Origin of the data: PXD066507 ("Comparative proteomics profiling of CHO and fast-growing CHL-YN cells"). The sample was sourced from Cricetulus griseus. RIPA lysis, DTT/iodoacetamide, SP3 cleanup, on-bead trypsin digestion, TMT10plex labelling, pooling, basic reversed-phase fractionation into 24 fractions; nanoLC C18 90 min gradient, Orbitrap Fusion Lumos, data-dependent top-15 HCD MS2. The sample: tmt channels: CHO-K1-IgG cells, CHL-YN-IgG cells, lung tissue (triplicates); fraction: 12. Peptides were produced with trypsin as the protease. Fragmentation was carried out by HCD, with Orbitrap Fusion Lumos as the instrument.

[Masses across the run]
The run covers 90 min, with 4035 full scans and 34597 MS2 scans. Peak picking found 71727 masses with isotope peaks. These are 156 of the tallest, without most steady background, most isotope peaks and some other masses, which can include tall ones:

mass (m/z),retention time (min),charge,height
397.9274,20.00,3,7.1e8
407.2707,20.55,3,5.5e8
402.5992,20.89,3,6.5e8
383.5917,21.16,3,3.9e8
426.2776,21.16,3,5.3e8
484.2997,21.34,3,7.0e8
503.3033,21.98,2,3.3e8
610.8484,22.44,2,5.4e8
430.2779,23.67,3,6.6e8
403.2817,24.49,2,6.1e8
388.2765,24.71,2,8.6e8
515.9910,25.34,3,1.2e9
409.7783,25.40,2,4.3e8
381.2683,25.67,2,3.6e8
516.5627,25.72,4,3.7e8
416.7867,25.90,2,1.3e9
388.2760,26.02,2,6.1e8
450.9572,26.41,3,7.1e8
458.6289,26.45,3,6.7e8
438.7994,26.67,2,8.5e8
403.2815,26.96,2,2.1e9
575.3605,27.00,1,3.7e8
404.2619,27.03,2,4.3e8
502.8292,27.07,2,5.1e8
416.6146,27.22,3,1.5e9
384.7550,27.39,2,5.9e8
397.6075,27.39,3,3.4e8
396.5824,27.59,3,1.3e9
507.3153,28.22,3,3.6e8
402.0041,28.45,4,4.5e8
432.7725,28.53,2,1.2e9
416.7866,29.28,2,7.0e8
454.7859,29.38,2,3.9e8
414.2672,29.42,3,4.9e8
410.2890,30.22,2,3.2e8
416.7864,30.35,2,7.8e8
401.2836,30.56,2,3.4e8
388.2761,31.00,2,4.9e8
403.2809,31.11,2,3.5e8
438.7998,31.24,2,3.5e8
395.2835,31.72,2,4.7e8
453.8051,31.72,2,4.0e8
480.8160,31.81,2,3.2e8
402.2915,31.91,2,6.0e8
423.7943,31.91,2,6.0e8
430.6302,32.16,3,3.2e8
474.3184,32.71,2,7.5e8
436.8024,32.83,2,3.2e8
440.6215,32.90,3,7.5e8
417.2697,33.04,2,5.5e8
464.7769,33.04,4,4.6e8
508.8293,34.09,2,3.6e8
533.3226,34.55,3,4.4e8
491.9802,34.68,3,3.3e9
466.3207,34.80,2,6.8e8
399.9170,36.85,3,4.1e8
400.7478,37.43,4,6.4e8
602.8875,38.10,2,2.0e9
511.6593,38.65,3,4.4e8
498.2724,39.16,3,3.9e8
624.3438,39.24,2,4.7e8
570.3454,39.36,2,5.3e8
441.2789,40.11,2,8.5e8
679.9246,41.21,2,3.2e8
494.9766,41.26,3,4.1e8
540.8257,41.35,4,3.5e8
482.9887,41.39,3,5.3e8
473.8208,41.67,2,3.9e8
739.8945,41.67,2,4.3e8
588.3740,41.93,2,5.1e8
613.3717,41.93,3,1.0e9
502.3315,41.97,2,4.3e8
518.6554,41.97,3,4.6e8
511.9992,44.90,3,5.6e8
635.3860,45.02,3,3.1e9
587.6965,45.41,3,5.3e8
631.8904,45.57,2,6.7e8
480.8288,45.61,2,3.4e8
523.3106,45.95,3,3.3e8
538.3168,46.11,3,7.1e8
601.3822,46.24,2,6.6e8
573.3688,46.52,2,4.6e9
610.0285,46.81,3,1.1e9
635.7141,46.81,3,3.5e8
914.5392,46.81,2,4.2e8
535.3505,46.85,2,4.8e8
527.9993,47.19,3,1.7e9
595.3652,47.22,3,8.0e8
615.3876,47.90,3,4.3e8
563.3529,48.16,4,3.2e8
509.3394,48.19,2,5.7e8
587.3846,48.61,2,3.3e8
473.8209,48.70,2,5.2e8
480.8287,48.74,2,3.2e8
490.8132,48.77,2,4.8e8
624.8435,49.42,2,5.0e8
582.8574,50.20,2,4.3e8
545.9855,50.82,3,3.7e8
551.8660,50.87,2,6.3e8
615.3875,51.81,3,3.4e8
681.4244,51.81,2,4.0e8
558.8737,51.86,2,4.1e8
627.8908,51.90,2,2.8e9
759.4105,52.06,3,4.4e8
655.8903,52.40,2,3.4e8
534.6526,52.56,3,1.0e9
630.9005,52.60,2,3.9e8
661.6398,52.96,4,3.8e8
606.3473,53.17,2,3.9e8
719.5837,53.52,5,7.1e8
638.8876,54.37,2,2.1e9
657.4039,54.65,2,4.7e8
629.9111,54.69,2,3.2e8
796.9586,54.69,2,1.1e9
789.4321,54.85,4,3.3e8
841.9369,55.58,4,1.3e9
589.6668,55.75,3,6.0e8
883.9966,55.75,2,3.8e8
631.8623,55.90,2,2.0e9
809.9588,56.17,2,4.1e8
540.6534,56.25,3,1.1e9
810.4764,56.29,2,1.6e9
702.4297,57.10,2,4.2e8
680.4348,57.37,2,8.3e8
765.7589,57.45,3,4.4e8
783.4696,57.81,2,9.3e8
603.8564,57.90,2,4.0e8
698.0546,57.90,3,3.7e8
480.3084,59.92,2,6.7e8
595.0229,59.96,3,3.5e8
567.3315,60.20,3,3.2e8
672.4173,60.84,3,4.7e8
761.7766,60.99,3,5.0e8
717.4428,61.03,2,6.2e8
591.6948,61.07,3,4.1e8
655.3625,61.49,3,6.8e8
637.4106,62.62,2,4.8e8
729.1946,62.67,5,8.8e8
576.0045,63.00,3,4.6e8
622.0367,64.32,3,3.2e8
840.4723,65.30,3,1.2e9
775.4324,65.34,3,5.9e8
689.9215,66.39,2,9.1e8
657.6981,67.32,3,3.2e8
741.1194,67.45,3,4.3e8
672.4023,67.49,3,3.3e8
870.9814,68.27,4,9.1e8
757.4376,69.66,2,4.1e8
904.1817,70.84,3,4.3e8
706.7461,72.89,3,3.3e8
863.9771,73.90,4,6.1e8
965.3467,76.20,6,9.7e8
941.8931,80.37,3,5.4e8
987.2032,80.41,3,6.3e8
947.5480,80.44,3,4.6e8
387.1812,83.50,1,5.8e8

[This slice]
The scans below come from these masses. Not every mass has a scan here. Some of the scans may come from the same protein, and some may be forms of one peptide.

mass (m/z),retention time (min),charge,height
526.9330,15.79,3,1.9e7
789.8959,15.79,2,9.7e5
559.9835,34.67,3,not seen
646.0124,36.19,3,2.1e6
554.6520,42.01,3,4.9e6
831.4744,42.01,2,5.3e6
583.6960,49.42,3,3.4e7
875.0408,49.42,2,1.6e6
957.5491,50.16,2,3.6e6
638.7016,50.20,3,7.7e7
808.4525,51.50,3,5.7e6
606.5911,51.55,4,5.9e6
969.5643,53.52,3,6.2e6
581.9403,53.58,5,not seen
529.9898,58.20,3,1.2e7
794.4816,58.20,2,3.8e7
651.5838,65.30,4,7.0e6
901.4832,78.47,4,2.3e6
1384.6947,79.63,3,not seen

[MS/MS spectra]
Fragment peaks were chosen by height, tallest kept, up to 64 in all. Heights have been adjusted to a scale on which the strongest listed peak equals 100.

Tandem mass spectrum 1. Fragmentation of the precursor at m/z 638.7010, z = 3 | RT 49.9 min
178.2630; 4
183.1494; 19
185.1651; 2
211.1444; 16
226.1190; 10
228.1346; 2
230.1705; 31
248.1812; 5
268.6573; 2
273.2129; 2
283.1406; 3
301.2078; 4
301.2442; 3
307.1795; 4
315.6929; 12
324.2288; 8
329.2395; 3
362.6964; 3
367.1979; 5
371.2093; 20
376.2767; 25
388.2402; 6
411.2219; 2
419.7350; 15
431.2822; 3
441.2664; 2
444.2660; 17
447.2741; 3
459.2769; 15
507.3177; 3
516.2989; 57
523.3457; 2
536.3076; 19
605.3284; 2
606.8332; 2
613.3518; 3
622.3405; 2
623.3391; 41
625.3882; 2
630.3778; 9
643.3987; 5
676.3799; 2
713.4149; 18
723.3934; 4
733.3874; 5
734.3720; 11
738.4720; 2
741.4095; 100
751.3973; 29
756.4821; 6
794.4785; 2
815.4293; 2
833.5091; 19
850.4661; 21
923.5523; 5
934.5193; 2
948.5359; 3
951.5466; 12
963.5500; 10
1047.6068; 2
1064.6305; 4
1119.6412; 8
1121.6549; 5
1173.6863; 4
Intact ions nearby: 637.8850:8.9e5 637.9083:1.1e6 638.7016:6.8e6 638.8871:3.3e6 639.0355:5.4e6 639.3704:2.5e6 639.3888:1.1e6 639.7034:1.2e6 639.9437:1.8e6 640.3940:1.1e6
Peak assignments:
m/z 376.2767: y1 +K[TMT6plex]
m/z 536.3076: y2 +C[Carbamidomethyl]
m/z 268.6573: y2(2+)
m/z 623.3391: y3 +S
m/z 751.3973: y4 +Q
m/z 850.4661: y5 +V
m/z 963.5500: y6 +L
m/z 1173.6863: y8 +PL
m/z 301.2078: b1 +[TMT6plex]-A
m/z 388.2402: b2 +S
m/z 459.2769: b3 +A
m/z 516.2989: b4 +G
m/z 613.3518: b5 +P
m/z 741.4095: b6 +Q
m/z 951.5466: b8 +PL
m/z 1064.6305: b9 +L
m/z 605.3284: y3-H2O
m/z 733.3874: y4-H2O
m/z 734.3720: y4-NH3
m/z 367.1979: y4-H2O(2+)
m/z 441.2664: b3-H2O
m/z 723.3934: b6-H2O
m/z 934.5193: b8-NH3
m/z 1047.6068: b9-NH3
m/z 273.2129: a1
m/z 431.2822: a3
m/z 713.4149: a6
m/z 923.5523: a8
m/z 183.1494: int PL-CO
m/z 211.1444: int PL
m/z 226.1190: int PQ
m/z 228.1346: int VQ
m/z 283.1406: int GPQ
m/z 324.2288: int PLL
m/z 230.1705: cleaved tag
Peptide call: [TMT6plex]-ASAGPQPLLVQSC[Carbamidomethyl]K[TMT6plex]
Confidence: 0.99
Lower-ranked matches: none in contention

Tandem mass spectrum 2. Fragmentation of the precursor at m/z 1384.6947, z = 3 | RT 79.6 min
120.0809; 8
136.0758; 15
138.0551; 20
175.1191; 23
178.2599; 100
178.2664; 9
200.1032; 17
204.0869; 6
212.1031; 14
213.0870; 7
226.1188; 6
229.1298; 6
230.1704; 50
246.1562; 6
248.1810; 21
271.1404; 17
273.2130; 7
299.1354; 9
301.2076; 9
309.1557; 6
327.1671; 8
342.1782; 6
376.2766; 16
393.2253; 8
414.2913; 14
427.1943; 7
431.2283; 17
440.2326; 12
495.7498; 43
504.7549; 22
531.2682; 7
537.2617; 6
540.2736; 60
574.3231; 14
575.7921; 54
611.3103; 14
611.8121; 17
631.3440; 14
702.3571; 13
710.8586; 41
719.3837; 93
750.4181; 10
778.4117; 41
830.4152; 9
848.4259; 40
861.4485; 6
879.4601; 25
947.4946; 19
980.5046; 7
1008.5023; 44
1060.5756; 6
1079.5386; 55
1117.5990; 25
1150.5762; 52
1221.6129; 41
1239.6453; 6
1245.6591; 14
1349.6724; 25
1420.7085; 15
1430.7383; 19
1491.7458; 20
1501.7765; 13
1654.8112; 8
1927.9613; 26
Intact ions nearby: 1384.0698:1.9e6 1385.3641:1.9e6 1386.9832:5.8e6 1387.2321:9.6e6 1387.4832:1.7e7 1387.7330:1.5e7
Peak assignments:
m/z 175.1191: y1 +R
m/z 246.1562: y2 +A
m/z 393.2253: y3 +F
m/z 719.3837: y6 +PTQ
m/z 848.4259: y7 +E
m/z 947.4946: y8 +V
m/z 1060.5756: y9 +L
m/z 1117.5990: y10 +G
m/z 1245.6591: y11 +Q
m/z 1430.7383: y13 +GQ
m/z 1501.7765: y14 +A
m/z 1927.9613: y18
m/z 301.2076: b1 +[TMT6plex]-A
m/z 414.2913: b2 +L
m/z 574.3231: b3 +C[Carbamidomethyl]
m/z 631.3440: b4 +G
m/z 778.4117: b5 +F
m/z 879.4601: b6 +T
m/z 1008.5023: b7 +E
m/z 1079.5386: b8 +A
m/z 1150.5762: b9 +A
m/z 1221.6129: b10 +A
m/z 1349.6724: b11 +Q
m/z 1420.7085: b12 +A
m/z 1491.7458: b13 +A
m/z 1654.8112: b14 +Y
m/z 229.1298: y2-NH3
m/z 702.3571: y6-NH3
m/z 830.4152: y7-H2O
m/z 861.4485: b6-H2O
m/z 273.2130: a1
m/z 750.4181: a5
m/z 980.5046: a7
m/z 200.1032: int AQ
m/z 212.1031: int PN
m/z 213.0870: int DP
m/z 271.1404: int AAQ
m/z 299.1354: int PNS
m/z 309.1557: int PTQ-H2O
m/z 327.1671: int PTQ
m/z 342.1782: int AAAQ
m/z 427.1943: int PNSQ
m/z 120.0809: Imm-F
m/z 136.0758: Imm-Y
m/z 230.1704: cleaved tag
Peptide call: [TMT6plex]-ALC[Carbamidomethyl]GFTEAAAQAAYLVGVSDPNSQAGQQGLVEPTQFAR
Confidence: 0.99
Lower-ranked matches: none in contention

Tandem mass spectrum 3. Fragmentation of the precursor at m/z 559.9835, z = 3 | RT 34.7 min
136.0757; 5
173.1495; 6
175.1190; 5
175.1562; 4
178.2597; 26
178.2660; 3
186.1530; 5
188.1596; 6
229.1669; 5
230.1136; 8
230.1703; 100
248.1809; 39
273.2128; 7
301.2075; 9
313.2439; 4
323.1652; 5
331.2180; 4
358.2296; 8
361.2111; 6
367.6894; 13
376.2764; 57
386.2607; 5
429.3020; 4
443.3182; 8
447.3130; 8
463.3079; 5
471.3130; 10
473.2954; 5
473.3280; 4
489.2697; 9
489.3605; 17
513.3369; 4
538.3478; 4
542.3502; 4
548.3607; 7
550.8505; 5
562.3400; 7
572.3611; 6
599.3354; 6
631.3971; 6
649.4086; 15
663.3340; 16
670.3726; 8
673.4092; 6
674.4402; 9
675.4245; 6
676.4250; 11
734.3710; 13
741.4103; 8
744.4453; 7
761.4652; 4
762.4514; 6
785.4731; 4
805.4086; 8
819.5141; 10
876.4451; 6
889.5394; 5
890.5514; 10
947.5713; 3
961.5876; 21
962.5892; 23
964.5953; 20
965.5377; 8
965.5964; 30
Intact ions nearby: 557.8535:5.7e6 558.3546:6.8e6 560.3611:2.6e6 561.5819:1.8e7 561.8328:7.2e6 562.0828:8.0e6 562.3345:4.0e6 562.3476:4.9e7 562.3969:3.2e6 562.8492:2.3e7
Peak assignments:
m/z 376.2764: y1 +K[TMT6plex]
m/z 489.3605: y2 +I
m/z 674.4402: y4 +NA
m/z 663.3340: b4
m/z 734.3710: b5 +A
m/z 805.4086: b6 +A
m/z 876.4451: b7 +A
m/z 785.4731: y5-NH3
m/z 599.3354: b4-CH4SO
m/z 670.3726: b5-CH4SO
m/z 741.4103: b6-CH4SO
m/z 230.1703: cleaved tag
Peptide call: [TMT6plex]-M[Oxidation]ATNAAAQNAIK[TMT6plex]
Confidence: 0.99
Lower-ranked matches: none in contention
Probably mixed in: [TMT6plex]-AGITTAK[TMT6plex] (2+), giving b2 358.2296, y2 447.3130, b3 471.3130, y3 548.3607, b4 572.3611, y4 649.4086, b5 673.4092, b6 744.4453, y6 819.5141

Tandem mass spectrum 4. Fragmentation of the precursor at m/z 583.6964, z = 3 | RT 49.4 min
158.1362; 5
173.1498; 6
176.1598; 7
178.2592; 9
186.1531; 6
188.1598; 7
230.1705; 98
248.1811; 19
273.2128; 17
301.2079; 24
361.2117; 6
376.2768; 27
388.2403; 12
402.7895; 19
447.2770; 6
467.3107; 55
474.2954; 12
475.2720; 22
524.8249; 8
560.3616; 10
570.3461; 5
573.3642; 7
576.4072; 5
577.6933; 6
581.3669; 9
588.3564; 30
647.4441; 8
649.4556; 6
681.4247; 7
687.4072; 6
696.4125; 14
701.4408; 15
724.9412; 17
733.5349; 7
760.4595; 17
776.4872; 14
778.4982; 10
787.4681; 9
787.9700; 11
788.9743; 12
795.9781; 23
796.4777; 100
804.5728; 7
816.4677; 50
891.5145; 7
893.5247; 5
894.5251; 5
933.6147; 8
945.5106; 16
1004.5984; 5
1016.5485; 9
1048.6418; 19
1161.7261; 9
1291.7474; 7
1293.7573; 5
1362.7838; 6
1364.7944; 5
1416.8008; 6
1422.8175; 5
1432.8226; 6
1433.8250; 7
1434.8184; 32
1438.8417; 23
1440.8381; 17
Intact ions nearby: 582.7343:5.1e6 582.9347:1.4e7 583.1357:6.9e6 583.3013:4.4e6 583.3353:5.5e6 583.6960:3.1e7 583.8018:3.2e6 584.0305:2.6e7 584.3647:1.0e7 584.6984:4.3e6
Peak assignments:
m/z 376.2768: y1 +K[TMT6plex]
m/z 733.5349: y2 +K[TMT6plex]
m/z 804.5728: y3 +A
m/z 402.7895: y3(2+)
m/z 933.6147: y4 +E
m/z 467.3107: y4(2+)
m/z 1048.6418: y5 +D
m/z 524.8249: y5(2+)
m/z 1161.7261: y6 +I
m/z 581.3669: y6(2+)
m/z 681.4247: y8(2+) +SL
m/z 724.9412: y9(2+) +S
m/z 301.2079: b1 +[TMT6plex]-A
m/z 388.2403: b2 +S
m/z 475.2720: b3 +S
m/z 588.3564: b4 +L
m/z 701.4408: b5 +I
m/z 816.4677: b6 +D
m/z 945.5106: b7 +E
m/z 1016.5485: b8 +A
m/z 687.4072: b9(2+) +K[TMT6plex]
m/z 570.3461: b4-H2O
m/z 273.2128: a1
m/z 447.2770: a3
m/z 560.3616: a4
m/z 577.6933: prec-H2O(3+)
m/z 230.1705: cleaved tag
Peptide call: [TMT6plex]-ASSLIDEAK[TMT6plex]K[TMT6plex]
Confidence: 0.99
Lower-ranked matches: none in contention

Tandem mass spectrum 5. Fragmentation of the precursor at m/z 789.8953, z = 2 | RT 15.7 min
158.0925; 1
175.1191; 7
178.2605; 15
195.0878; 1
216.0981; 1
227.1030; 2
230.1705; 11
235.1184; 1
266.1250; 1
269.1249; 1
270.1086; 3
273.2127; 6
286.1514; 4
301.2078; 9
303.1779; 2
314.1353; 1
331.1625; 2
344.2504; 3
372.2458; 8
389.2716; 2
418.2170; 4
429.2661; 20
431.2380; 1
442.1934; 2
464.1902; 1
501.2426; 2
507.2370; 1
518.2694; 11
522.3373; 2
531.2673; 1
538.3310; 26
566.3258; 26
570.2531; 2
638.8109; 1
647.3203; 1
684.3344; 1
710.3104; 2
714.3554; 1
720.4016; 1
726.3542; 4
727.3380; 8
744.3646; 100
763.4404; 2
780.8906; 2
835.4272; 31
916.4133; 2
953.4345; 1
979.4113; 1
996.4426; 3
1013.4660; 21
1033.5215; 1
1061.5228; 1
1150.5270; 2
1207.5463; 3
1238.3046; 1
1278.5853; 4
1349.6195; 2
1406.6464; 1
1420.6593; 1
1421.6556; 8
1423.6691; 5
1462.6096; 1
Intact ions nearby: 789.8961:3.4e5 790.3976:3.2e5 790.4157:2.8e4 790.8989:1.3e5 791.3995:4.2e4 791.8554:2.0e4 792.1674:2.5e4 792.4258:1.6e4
Peak assignments:
m/z 175.1191: y1 +R
m/z 303.1779: y2 +Q
m/z 431.2380: y3 +Q
m/z 518.2694: y4 +S
m/z 744.3646: y6 +PE
m/z 916.4133: y8 +GD
m/z 1013.4660: y9 +P
m/z 507.2370: y9(2+)
m/z 1150.5270: y10 +H
m/z 1207.5463: y11 +G
m/z 1278.5853: y12 +A
m/z 301.2078: b1 +[TMT6plex]-A
m/z 372.2458: b2 +A
m/z 429.2661: b3 +G
m/z 566.3258: b4 +H
m/z 720.4016: b6 +PG
m/z 835.4272: b7 +D
m/z 418.2170: b7(2+)
m/z 1061.5228: b9 +PE
m/z 531.2673: b9(2+)
m/z 638.8109: b11(2+) +SQ
m/z 158.0925: y1-NH3
m/z 286.1514: y2-NH3
m/z 501.2426: y4-NH3
m/z 726.3542: y6-H2O
m/z 727.3380: y6-NH3
m/z 996.4426: y9-NH3
m/z 273.2127: a1
m/z 344.2504: a2
m/z 538.3310: a4
m/z 1033.5215: a9
m/z 780.8906: prec-H2O(2+)
m/z 195.0878: int GH
m/z 216.0981: int SQ
m/z 227.1030: int PE
m/z 235.1184: int HP
m/z 266.1250: int AGH
m/z 270.1086: int PGD
m/z 314.1353: int PES
m/z 442.1934: int PESQ
m/z 570.2531: int PESQQ
m/z 230.1705: cleaved tag
Peptide call: [TMT6plex]-AAGHPGDPESQQR
Confidence: 0.99
Lower-ranked matches: none in contention

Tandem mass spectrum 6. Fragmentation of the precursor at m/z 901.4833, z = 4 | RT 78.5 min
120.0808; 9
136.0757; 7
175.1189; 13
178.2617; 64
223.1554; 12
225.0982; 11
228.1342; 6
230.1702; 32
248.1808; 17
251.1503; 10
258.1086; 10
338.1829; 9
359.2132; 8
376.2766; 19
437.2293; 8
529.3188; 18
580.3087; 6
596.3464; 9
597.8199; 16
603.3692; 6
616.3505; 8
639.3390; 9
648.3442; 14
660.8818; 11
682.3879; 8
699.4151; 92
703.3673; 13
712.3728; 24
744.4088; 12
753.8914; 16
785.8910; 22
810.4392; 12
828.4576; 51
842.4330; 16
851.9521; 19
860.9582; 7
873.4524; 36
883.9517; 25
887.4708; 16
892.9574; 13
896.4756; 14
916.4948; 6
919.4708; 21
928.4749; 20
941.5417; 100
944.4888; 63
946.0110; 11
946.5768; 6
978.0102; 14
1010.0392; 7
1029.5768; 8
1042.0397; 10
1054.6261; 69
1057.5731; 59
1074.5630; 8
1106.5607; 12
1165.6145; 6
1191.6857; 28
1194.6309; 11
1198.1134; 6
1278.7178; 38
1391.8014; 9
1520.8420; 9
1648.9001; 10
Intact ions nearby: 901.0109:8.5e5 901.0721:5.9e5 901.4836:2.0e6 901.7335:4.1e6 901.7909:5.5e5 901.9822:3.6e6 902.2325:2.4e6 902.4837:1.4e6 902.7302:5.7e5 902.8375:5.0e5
Peak assignments:
m/z 175.1189: y1 +R
m/z 699.4151: y7
m/z 828.4576: y8 +E
m/z 941.5417: y9 +I
m/z 1054.6261: y10 +L
m/z 1191.6857: y11 +H
m/z 596.3464: y11(2+)
m/z 1278.7178: y12 +S
m/z 1391.8014: y13 +I
m/z 1520.8420: y14 +E
m/z 1648.9001: y15 +Q
m/z 359.2132: b1 +[TMT6plex]-E
m/z 529.3188: b3 +GI
m/z 616.3505: b4 +S
m/z 744.4088: b5 +Q
m/z 873.4524: b6 +E
m/z 944.4888: b7 +A
m/z 1057.5731: b8 +L
m/z 1194.6309: b9 +H
m/z 597.8199: b9(2+)
m/z 648.3442: b10(2+) +T
m/z 712.3728: b11(2+) +Q
m/z 785.8910: b12(2+) +M[Oxidation]
m/z 842.4330: b13(2+) +L
m/z 892.9574: b14(2+) +T
m/z 928.4749: b15(2+) +A
m/z 978.0102: b16(2+) +V
m/z 1042.0397: b17(2+) +Q
m/z 1106.5607: b18(2+) +E
m/z 682.3879: y7-NH3
m/z 639.3390: b10-H2O(2+)
m/z 703.3673: b11-H2O(2+)
m/z 883.9517: b14-H2O(2+)
m/z 919.4708: b15-H2O(2+)
m/z 1198.1134: b20-NH3(2+)
m/z 916.4948: a7
m/z 1029.5768: a8
m/z 223.1554: int LH-CO
m/z 225.0982: int SH
m/z 228.1342: int VQ
m/z 251.1503: int LH
m/z 258.1086: int QE
m/z 338.1829: int ISH
m/z 230.1702: cleaved tag
Peptide call: [TMT6plex]-EGISQEALHTQM[Oxidation]LTAVQEISHLIEPLATAAR
Confidence: 0.99
Lower-ranked matches: none in contention

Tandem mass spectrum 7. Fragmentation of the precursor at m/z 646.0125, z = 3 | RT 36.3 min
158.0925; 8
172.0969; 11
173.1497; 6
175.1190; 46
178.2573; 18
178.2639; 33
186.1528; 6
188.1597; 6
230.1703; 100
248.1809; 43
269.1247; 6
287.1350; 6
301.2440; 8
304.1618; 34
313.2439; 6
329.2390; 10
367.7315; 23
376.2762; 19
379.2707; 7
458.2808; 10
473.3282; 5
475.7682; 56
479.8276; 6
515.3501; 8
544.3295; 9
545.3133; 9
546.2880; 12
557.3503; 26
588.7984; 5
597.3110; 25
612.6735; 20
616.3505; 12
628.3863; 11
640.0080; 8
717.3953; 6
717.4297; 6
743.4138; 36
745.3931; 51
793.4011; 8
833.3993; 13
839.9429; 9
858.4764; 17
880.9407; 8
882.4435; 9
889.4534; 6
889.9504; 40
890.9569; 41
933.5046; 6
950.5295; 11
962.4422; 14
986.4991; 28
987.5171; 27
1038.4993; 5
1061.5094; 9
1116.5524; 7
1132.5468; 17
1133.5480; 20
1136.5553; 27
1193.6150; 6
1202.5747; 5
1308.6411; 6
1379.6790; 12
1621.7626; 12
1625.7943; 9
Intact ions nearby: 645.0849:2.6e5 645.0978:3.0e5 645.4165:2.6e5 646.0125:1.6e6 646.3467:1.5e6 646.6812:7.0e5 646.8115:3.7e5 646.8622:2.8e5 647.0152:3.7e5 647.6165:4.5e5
Peak assignments:
m/z 175.1190: y1 +R
m/z 367.7315: y4(2+) +AMK[TMT6plex]
m/z 950.5295: y6 +SE
m/z 475.7682: y6(2+)
m/z 1193.6150: y8 +QD
m/z 597.3110: y8(2+)
m/z 1308.6411: y9 +D
m/z 1379.6790: y10 +A
m/z 329.2390: b1 +[TMT6plex]-V
m/z 557.3503: b2 +K[Succinyl]
m/z 628.3863: b3 +A
m/z 743.4138: b4 +D
m/z 986.4991: b6 +QD
m/z 1202.5747: b8 +SE
m/z 158.0925: y1-NH3
m/z 515.3501: y2-NH3
m/z 717.4297: y4-NH3
m/z 933.5046: y6-NH3
m/z 588.7984: y8-NH3(2+)
m/z 301.2440: a1
m/z 640.0080: prec-H2O(3+)
m/z 230.1703: cleaved tag
Peptide call: [TMT6plex]-VK[Succinyl]ADQDSEAMK[TMT6plex]R
Confidence: 0.90
Lower-ranked matches: none in contention

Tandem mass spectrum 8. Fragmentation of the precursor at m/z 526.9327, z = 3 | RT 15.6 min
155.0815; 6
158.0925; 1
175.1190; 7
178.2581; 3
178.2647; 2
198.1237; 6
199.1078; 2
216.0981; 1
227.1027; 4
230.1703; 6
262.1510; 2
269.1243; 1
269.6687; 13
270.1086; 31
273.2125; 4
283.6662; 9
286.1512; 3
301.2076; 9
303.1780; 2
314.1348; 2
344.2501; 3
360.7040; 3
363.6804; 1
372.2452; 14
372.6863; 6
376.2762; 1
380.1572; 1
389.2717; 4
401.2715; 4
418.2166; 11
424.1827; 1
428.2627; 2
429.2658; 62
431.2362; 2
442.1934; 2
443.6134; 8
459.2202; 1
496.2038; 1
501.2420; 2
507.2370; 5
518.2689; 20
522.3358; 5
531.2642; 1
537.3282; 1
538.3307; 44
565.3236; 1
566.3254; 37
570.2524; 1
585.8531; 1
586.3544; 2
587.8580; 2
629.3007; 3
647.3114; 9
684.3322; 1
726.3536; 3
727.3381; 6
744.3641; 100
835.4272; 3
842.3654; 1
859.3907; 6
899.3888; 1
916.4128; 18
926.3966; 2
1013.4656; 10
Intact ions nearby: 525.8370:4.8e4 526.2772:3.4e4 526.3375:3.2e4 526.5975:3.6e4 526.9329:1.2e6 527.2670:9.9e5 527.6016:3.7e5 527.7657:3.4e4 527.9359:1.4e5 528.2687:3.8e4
Same neutral mass as scan 5, in a different charge state and at about the same time. Shared peaks include that scan's y1, y2, y3, y4, y6, y8, y9 and y9(2+).
Peak assignments:
m/z 175.1190: y1 +R
m/z 303.1780: y2 +Q
m/z 431.2362: y3 +Q
m/z 518.2689: y4 +S
m/z 647.3114: y5 +E
m/z 744.3641: y6 +P
m/z 372.6863: y6(2+)
m/z 859.3907: y7 +D
m/z 916.4128: y8 +G
m/z 1013.4656: y9 +P
m/z 507.2370: y9(2+)
m/z 301.2076: b1 +[TMT6plex]-A
m/z 372.2452: b2 +A
m/z 429.2658: b3 +G
m/z 566.3254: b4 +H
m/z 283.6662: b4(2+)
m/z 360.7040: b6(2+) +PG
m/z 835.4272: b7 +D
m/z 418.2166: b7(2+)
m/z 531.2642: b9(2+) +PE
m/z 158.0925: y1-NH3
m/z 286.1512: y2-NH3
m/z 501.2420: y4-NH3
m/z 629.3007: y5-H2O
m/z 726.3536: y6-H2O
m/z 727.3381: y6-NH3
m/z 363.6804: y6-H2O(2+)
m/z 842.3654: y7-NH3
m/z 899.3888: y8-NH3
m/z 273.2125: a1
m/z 344.2501: a2
m/z 401.2715: a3
m/z 538.3307: a4
m/z 155.0815: int PG
m/z 199.1078: int PE-CO
m/z 216.0981: int SQ
m/z 227.1027: int PE
m/z 270.1086: int PGD
m/z 314.1348: int PES
m/z 442.1934: int PESQ
m/z 496.2038: int PGDPE
m/z 570.2524: int PESQQ
m/z 230.1703: cleaved tag
Peptide call: [TMT6plex]-AAGHPGDPESQQR
Confidence: 0.99
Lower-ranked matches: none in contention

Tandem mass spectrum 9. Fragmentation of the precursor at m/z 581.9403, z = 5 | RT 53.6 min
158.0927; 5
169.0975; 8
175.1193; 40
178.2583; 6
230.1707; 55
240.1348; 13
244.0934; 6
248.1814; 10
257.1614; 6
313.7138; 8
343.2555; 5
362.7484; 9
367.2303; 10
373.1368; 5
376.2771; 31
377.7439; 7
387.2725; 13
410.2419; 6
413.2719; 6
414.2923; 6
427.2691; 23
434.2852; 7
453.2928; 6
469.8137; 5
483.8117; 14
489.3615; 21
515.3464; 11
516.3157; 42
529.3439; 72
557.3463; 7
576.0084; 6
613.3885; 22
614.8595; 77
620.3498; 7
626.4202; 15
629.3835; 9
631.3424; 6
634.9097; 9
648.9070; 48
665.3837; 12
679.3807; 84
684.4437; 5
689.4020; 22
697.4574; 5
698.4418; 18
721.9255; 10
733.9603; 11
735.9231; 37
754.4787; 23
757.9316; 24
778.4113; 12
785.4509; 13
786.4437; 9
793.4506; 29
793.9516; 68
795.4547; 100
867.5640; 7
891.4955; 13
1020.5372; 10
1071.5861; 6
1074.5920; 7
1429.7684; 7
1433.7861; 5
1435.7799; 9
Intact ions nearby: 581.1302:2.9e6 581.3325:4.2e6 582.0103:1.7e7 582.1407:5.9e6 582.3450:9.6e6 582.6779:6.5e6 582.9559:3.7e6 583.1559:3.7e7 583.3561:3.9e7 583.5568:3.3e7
Peak assignments:
m/z 376.2771: y1 +K[TMT6plex]
m/z 489.3615: y2 +I
m/z 626.4202: y3 +H
m/z 313.7138: y3(2+)
m/z 697.4574: y4 +A
m/z 754.4787: y5 +G
m/z 377.7439: y5(2+)
m/z 867.5640: y6 +I
m/z 434.2852: y6(2+)
m/z 620.3498: y9(2+) +NEE
m/z 343.2555: b1 +[TMT6plex]-L
m/z 414.2923: b2 +A
m/z 629.3835: b4 +SQ
m/z 529.3439: b6(2+) +AK[TMT6plex]
m/z 613.3885: b8(2+) +PA
m/z 648.9070: b9(2+) +A
m/z 698.4418: b10(2+) +V
m/z 733.9603: b11(2+) +A
m/z 240.1348: int PAA
m/z 373.1368: int ENE
m/z 410.2419: int PAAVA
m/z 230.1707: cleaved tag
Peptide call: [TMT6plex]-LASQAK[TMT6plex]PAAVAAENEEIGAHIK[TMT6plex]
Confidence: 0.99
Lower-ranked matches: none in contention
Probably mixed in: [TMT6plex]-HK[TMT6plex]ELFDELVR (3+), giving y1 175.1193, y3 387.2725, y4 516.3157, y5 631.3424, y6 778.4113, y7 891.4955, y8 1020.5372

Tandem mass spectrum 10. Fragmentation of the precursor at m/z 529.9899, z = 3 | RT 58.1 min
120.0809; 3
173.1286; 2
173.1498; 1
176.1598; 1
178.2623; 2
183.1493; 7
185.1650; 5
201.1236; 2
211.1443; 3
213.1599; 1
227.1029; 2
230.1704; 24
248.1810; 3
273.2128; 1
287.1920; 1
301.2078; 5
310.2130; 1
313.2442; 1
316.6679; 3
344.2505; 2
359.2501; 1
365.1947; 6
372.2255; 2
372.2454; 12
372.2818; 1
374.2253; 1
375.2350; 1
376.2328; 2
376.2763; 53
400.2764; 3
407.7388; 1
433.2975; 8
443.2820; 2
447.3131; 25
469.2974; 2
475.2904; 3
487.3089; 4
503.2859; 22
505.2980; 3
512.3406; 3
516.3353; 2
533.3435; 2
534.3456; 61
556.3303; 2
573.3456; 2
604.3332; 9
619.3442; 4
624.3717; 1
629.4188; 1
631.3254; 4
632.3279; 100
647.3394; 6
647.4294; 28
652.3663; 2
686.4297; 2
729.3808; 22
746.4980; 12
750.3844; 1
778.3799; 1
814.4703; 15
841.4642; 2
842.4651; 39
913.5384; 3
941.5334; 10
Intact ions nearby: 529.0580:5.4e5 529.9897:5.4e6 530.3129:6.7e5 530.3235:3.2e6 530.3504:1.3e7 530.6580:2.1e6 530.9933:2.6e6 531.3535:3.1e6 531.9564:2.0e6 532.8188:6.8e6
Peak assignments:
m/z 376.2763: y1 +K[TMT6plex]
m/z 447.3131: y2 +A
m/z 534.3456: y3 +S
m/z 647.4294: y4 +I
m/z 746.4980: y5 +V
m/z 301.2078: b1 +[TMT6plex]-A
m/z 372.2454: b2 +A
m/z 503.2859: b3 +M
m/z 632.3279: b4 +E
m/z 729.3808: b5 +P
m/z 842.4651: b6 +I
m/z 941.5334: b7 +V
m/z 359.2501: y1-NH3
m/z 516.3353: y3-H2O
m/z 629.4188: y4-H2O
m/z 273.2128: a1
m/z 344.2505: a2
m/z 475.2904: a3
m/z 604.3332: a4
m/z 814.4703: a6
m/z 913.5384: a7
m/z 173.1286: int IS-CO
m/z 183.1493: int PI-CO
m/z 185.1650: int IV-CO
m/z 201.1236: int IS
m/z 211.1443: int PI
m/z 213.1599: int IV
m/z 227.1029: int EP
m/z 310.2130: int PIV
m/z 230.1704: cleaved tag
Peptide call: [TMT6plex]-AAMEPIVISAK[TMT6plex]
Confidence: 0.99
Lower-ranked matches: none in contention

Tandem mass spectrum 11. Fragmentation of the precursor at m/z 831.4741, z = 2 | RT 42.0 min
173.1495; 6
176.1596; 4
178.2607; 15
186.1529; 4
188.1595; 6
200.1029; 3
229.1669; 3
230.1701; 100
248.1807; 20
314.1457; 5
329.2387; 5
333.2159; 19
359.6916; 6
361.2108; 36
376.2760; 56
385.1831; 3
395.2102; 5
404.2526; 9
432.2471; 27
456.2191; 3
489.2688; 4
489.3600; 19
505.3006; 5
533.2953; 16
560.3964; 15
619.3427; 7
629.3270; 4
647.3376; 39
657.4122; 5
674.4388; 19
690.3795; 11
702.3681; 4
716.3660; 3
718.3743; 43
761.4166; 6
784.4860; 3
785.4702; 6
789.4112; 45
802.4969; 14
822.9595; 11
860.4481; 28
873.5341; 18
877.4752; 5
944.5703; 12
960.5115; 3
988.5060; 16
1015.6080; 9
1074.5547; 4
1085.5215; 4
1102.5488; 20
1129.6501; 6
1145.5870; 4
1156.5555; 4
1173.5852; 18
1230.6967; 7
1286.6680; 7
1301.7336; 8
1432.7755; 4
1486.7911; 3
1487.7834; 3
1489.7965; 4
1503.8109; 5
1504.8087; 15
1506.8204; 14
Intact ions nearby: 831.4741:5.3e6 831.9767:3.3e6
Against scan 3, this peptide measures about 16.00 Da lighter. The peaks in common include that scan's y1, y2 and y4. Moved by the same mass: scan 3's b4 to 647.3376, b5 to 718.3743, b6 to 789.4112, b7 to 860.4481.
Peak assignments:
m/z 376.2760: y1 +K[TMT6plex]
m/z 489.3600: y2 +I
m/z 560.3964: y3 +A
m/z 674.4388: y4 +N
m/z 802.4969: y5 +Q
m/z 873.5341: y6 +A
m/z 944.5703: y7 +A
m/z 1015.6080: y8 +A
m/z 1129.6501: y9 +N
m/z 1230.6967: y10 +T
m/z 1301.7336: y11 +A
m/z 361.2108: b1 +[TMT6plex]-M
m/z 432.2471: b2 +A
m/z 533.2953: b3 +T
m/z 647.3376: b4 +N
m/z 718.3743: b5 +A
m/z 789.4112: b6 +A
m/z 860.4481: b7 +A
m/z 988.5060: b8 +Q
m/z 1102.5488: b9 +N
m/z 1173.5852: b10 +A
m/z 1286.6680: b11 +I
m/z 657.4122: y4-NH3
m/z 785.4702: y5-NH3
m/z 629.3270: b4-H2O
m/z 1085.5215: b9-NH3
m/z 1156.5555: b10-NH3
m/z 333.2159: a1
m/z 404.2526: a2
m/z 505.3006: a3
m/z 619.3427: a4
m/z 690.3795: a5
m/z 761.4166: a6
m/z 960.5115: a8
m/z 1074.5547: a9
m/z 1145.5870: a10
m/z 822.9595: prec-NH3(2+)
m/z 200.1029: int AQ
m/z 314.1457: int AQN
m/z 385.1831: int AAQN
m/z 230.1701: cleaved tag
Peptide call: [TMT6plex]-MATNAAAQNAIK[TMT6plex]
Confidence: 0.99
Lower-ranked matches: none in contention

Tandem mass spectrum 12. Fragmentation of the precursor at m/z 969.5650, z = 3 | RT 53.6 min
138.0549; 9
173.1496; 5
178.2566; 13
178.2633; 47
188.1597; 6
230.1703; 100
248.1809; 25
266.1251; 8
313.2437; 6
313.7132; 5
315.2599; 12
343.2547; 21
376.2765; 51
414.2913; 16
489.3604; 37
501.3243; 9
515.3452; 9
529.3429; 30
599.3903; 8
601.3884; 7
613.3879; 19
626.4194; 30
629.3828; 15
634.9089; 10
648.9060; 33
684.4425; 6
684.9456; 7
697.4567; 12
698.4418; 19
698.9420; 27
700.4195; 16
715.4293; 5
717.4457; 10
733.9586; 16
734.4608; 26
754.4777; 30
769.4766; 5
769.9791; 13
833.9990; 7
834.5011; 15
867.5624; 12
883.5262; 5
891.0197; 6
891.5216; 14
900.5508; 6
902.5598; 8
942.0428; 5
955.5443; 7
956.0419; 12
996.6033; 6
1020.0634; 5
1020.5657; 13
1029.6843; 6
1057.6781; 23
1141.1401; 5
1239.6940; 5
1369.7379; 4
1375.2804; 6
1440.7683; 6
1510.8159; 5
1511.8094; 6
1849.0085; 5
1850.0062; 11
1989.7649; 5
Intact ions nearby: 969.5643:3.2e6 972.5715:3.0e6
Peak assignments:
m/z 376.2765: y1 +K[TMT6plex]
m/z 489.3604: y2 +I
m/z 626.4194: y3 +H
m/z 313.7132: y3(2+)
m/z 697.4567: y4 +A
m/z 754.4777: y5 +G
m/z 867.5624: y6 +I
m/z 996.6033: y7 +E
m/z 1239.6940: y9 +NE
m/z 1510.8159: y12 +AAE
m/z 1849.0085: y16
m/z 343.2547: b1 +[TMT6plex]-L
m/z 414.2913: b2 +A
m/z 501.3243: b3 +S
m/z 629.3828: b4 +Q
m/z 700.4195: b5 +A
m/z 1057.6781: b6 +K[TMT6plex]
m/z 529.3429: b6(2+)
m/z 613.3879: b8(2+) +PA
m/z 648.9060: b9(2+) +A
m/z 698.4418: b10(2+) +V
m/z 733.9586: b11(2+) +A
m/z 769.4766: b12(2+) +A
m/z 833.9990: b13(2+) +E
m/z 891.0197: b14(2+) +N
m/z 955.5443: b15(2+) +E
m/z 1020.0634: b16(2+) +E
m/z 315.2599: a1
m/z 601.3884: a4
m/z 1029.6843: a6
m/z 266.1251: int GAH
m/z 230.1703: cleaved tag
m/z 698.9420: b10(2+)+i
m/z 734.4608: b11(2+)+i
m/z 769.9791: b12(2+)+i
m/z 834.5011: b13(2+)+i
m/z 891.5216: b14(2+)+i
m/z 956.0419: b15(2+)+i
m/z 1020.5657: b16(2+)+i
m/z 1511.8094: y12+i
m/z 1850.0062: y16+i
Peptide call: [TMT6plex]-LASQAK[TMT6plex]PAAVAAENEEIGAHIK[TMT6plex] with an M+1 precursor
Confidence: 0.99
Lower-ranked matches: none in contention

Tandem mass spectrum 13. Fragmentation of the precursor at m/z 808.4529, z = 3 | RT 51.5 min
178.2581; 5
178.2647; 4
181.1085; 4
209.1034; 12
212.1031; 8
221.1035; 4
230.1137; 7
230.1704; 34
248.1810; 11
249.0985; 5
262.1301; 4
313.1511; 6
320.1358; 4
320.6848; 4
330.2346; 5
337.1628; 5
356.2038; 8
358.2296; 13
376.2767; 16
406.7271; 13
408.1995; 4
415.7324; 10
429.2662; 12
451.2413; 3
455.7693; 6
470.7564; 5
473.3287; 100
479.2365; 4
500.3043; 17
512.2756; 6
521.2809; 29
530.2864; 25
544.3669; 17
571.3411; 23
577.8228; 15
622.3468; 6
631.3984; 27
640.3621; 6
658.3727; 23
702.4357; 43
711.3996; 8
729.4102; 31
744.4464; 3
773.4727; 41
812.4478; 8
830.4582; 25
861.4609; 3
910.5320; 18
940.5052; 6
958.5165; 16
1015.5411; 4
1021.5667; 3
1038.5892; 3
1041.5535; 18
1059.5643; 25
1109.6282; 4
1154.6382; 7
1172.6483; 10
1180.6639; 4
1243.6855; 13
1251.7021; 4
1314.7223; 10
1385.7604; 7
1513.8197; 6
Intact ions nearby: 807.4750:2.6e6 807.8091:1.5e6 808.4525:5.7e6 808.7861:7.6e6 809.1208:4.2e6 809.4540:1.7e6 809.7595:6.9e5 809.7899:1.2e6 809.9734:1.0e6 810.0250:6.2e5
Peak assignments:
m/z 376.2767: y1 +K[TMT6plex]
m/z 473.3287: y2 +P
m/z 544.3669: y3 +A
m/z 631.3984: y4 +S
m/z 702.4357: y5 +A
m/z 773.4727: y6 +A
m/z 910.5320: y7 +H
m/z 455.7693: y7(2+)
m/z 1038.5892: y8 +Q
m/z 1109.6282: y9 +A
m/z 1180.6639: y10 +A
m/z 1251.7021: y11 +A
m/z 358.2296: b1 +[TMT6plex]-Q
m/z 429.2662: b2 +A
m/z 500.3043: b3 +A
m/z 571.3411: b4 +A
m/z 658.3727: b5 +S
m/z 729.4102: b6 +A
m/z 830.4582: b7 +T
m/z 958.5165: b8 +Q
m/z 1059.5643: b9 +T
m/z 1172.6483: b10 +I
m/z 1243.6855: b11 +A
m/z 1314.7223: b12 +A
m/z 1385.7604: b13 +A
m/z 1513.8197: b14 +Q
m/z 861.4609: b16(2+) +HA
m/z 1021.5667: y8-NH3
m/z 640.3621: b5-H2O
m/z 711.3996: b6-H2O
m/z 812.4478: b7-H2O
m/z 1041.5535: b9-H2O
m/z 1154.6382: b10-H2O
m/z 1015.5411: b20-H2O(2+)
m/z 330.2346: a1
m/z 181.1085: int HA-CO
m/z 209.1034: int HA
m/z 212.1031: int TQ-H2O
m/z 230.1137: int TQ
m/z 337.1628: int AQH
m/z 408.1995: int AAQH
m/z 230.1704: cleaved tag
Peptide call: [TMT6plex]-QAAASATQTIAAAQHAASAPK[TMT6plex]
Confidence: 0.99
Lower-ranked matches: none in contention

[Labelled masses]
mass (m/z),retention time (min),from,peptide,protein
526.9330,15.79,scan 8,[TMT6plex]-AAGHPGDPESQQR,Tln1
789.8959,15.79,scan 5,[TMT6plex]-AAGHPGDPESQQR,Tln1
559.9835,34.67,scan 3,[TMT6plex]-M[Oxidation]ATNAAAQNAIK[TMT6plex],Tln1
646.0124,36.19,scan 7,[TMT6plex]-VK[Succinyl]ADQDSEAMK[TMT6plex]R,Tln1
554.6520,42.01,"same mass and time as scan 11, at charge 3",[TMT6plex]-MATNAAAQNAIK[TMT6plex],Tln1
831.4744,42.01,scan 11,[TMT6plex]-MATNAAAQNAIK[TMT6plex],Tln1
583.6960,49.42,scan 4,[TMT6plex]-ASSLIDEAK[TMT6plex]K[TMT6plex],Tln1
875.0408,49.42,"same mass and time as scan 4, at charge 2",[TMT6plex]-ASSLIDEAK[TMT6plex]K[TMT6plex],Tln1
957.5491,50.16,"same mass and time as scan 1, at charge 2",[TMT6plex]-ASAGPQPLLVQSC[Carbamidomethyl]K[TMT6plex],Tln1
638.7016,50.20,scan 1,[TMT6plex]-ASAGPQPLLVQSC[Carbamidomethyl]K[TMT6plex],Tln1
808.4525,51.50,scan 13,[TMT6plex]-QAAASATQTIAAAQHAASAPK[TMT6plex],Tln1
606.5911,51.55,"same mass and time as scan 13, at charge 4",[TMT6plex]-QAAASATQTIAAAQHAASAPK[TMT6plex],Tln1
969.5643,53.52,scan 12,[TMT6plex]-LASQAK[TMT6plex]PAAVAAENEEIGAHIK[TMT6plex] with an M+1 precursor,Tln1
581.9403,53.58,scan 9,[TMT6plex]-LASQAK[TMT6plex]PAAVAAENEEIGAHIK[TMT6plex],Tln1
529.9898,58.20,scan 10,[TMT6plex]-AAMEPIVISAK[TMT6plex],Tln1
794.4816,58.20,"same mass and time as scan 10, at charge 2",[TMT6plex]-AAMEPIVISAK[TMT6plex],Tln1
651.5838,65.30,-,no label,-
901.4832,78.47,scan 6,[TMT6plex]-EGISQEALHTQM[Oxidation]LTAVQEISHLIEPLATAAR,Tln1
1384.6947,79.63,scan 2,[TMT6plex]-ALC[Carbamidomethyl]GFTEAAAQAAYLVGVSDPNSQAGQQGLVEPTQFAR,Tln1

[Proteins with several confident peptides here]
- Scans 1, 2, 3, 4, 5, 6, 7, 8, 9, 10, 11, 12 and 13: 10 peptides of Talin 1 (Tln1, A0A8C2MVT2). These scans cover residues 899-910, 923-957, 1162-1184, 1432-1469, 1594-1604, 1691-1721, 1896-1917 and 2444-2455 of its 2541 residues.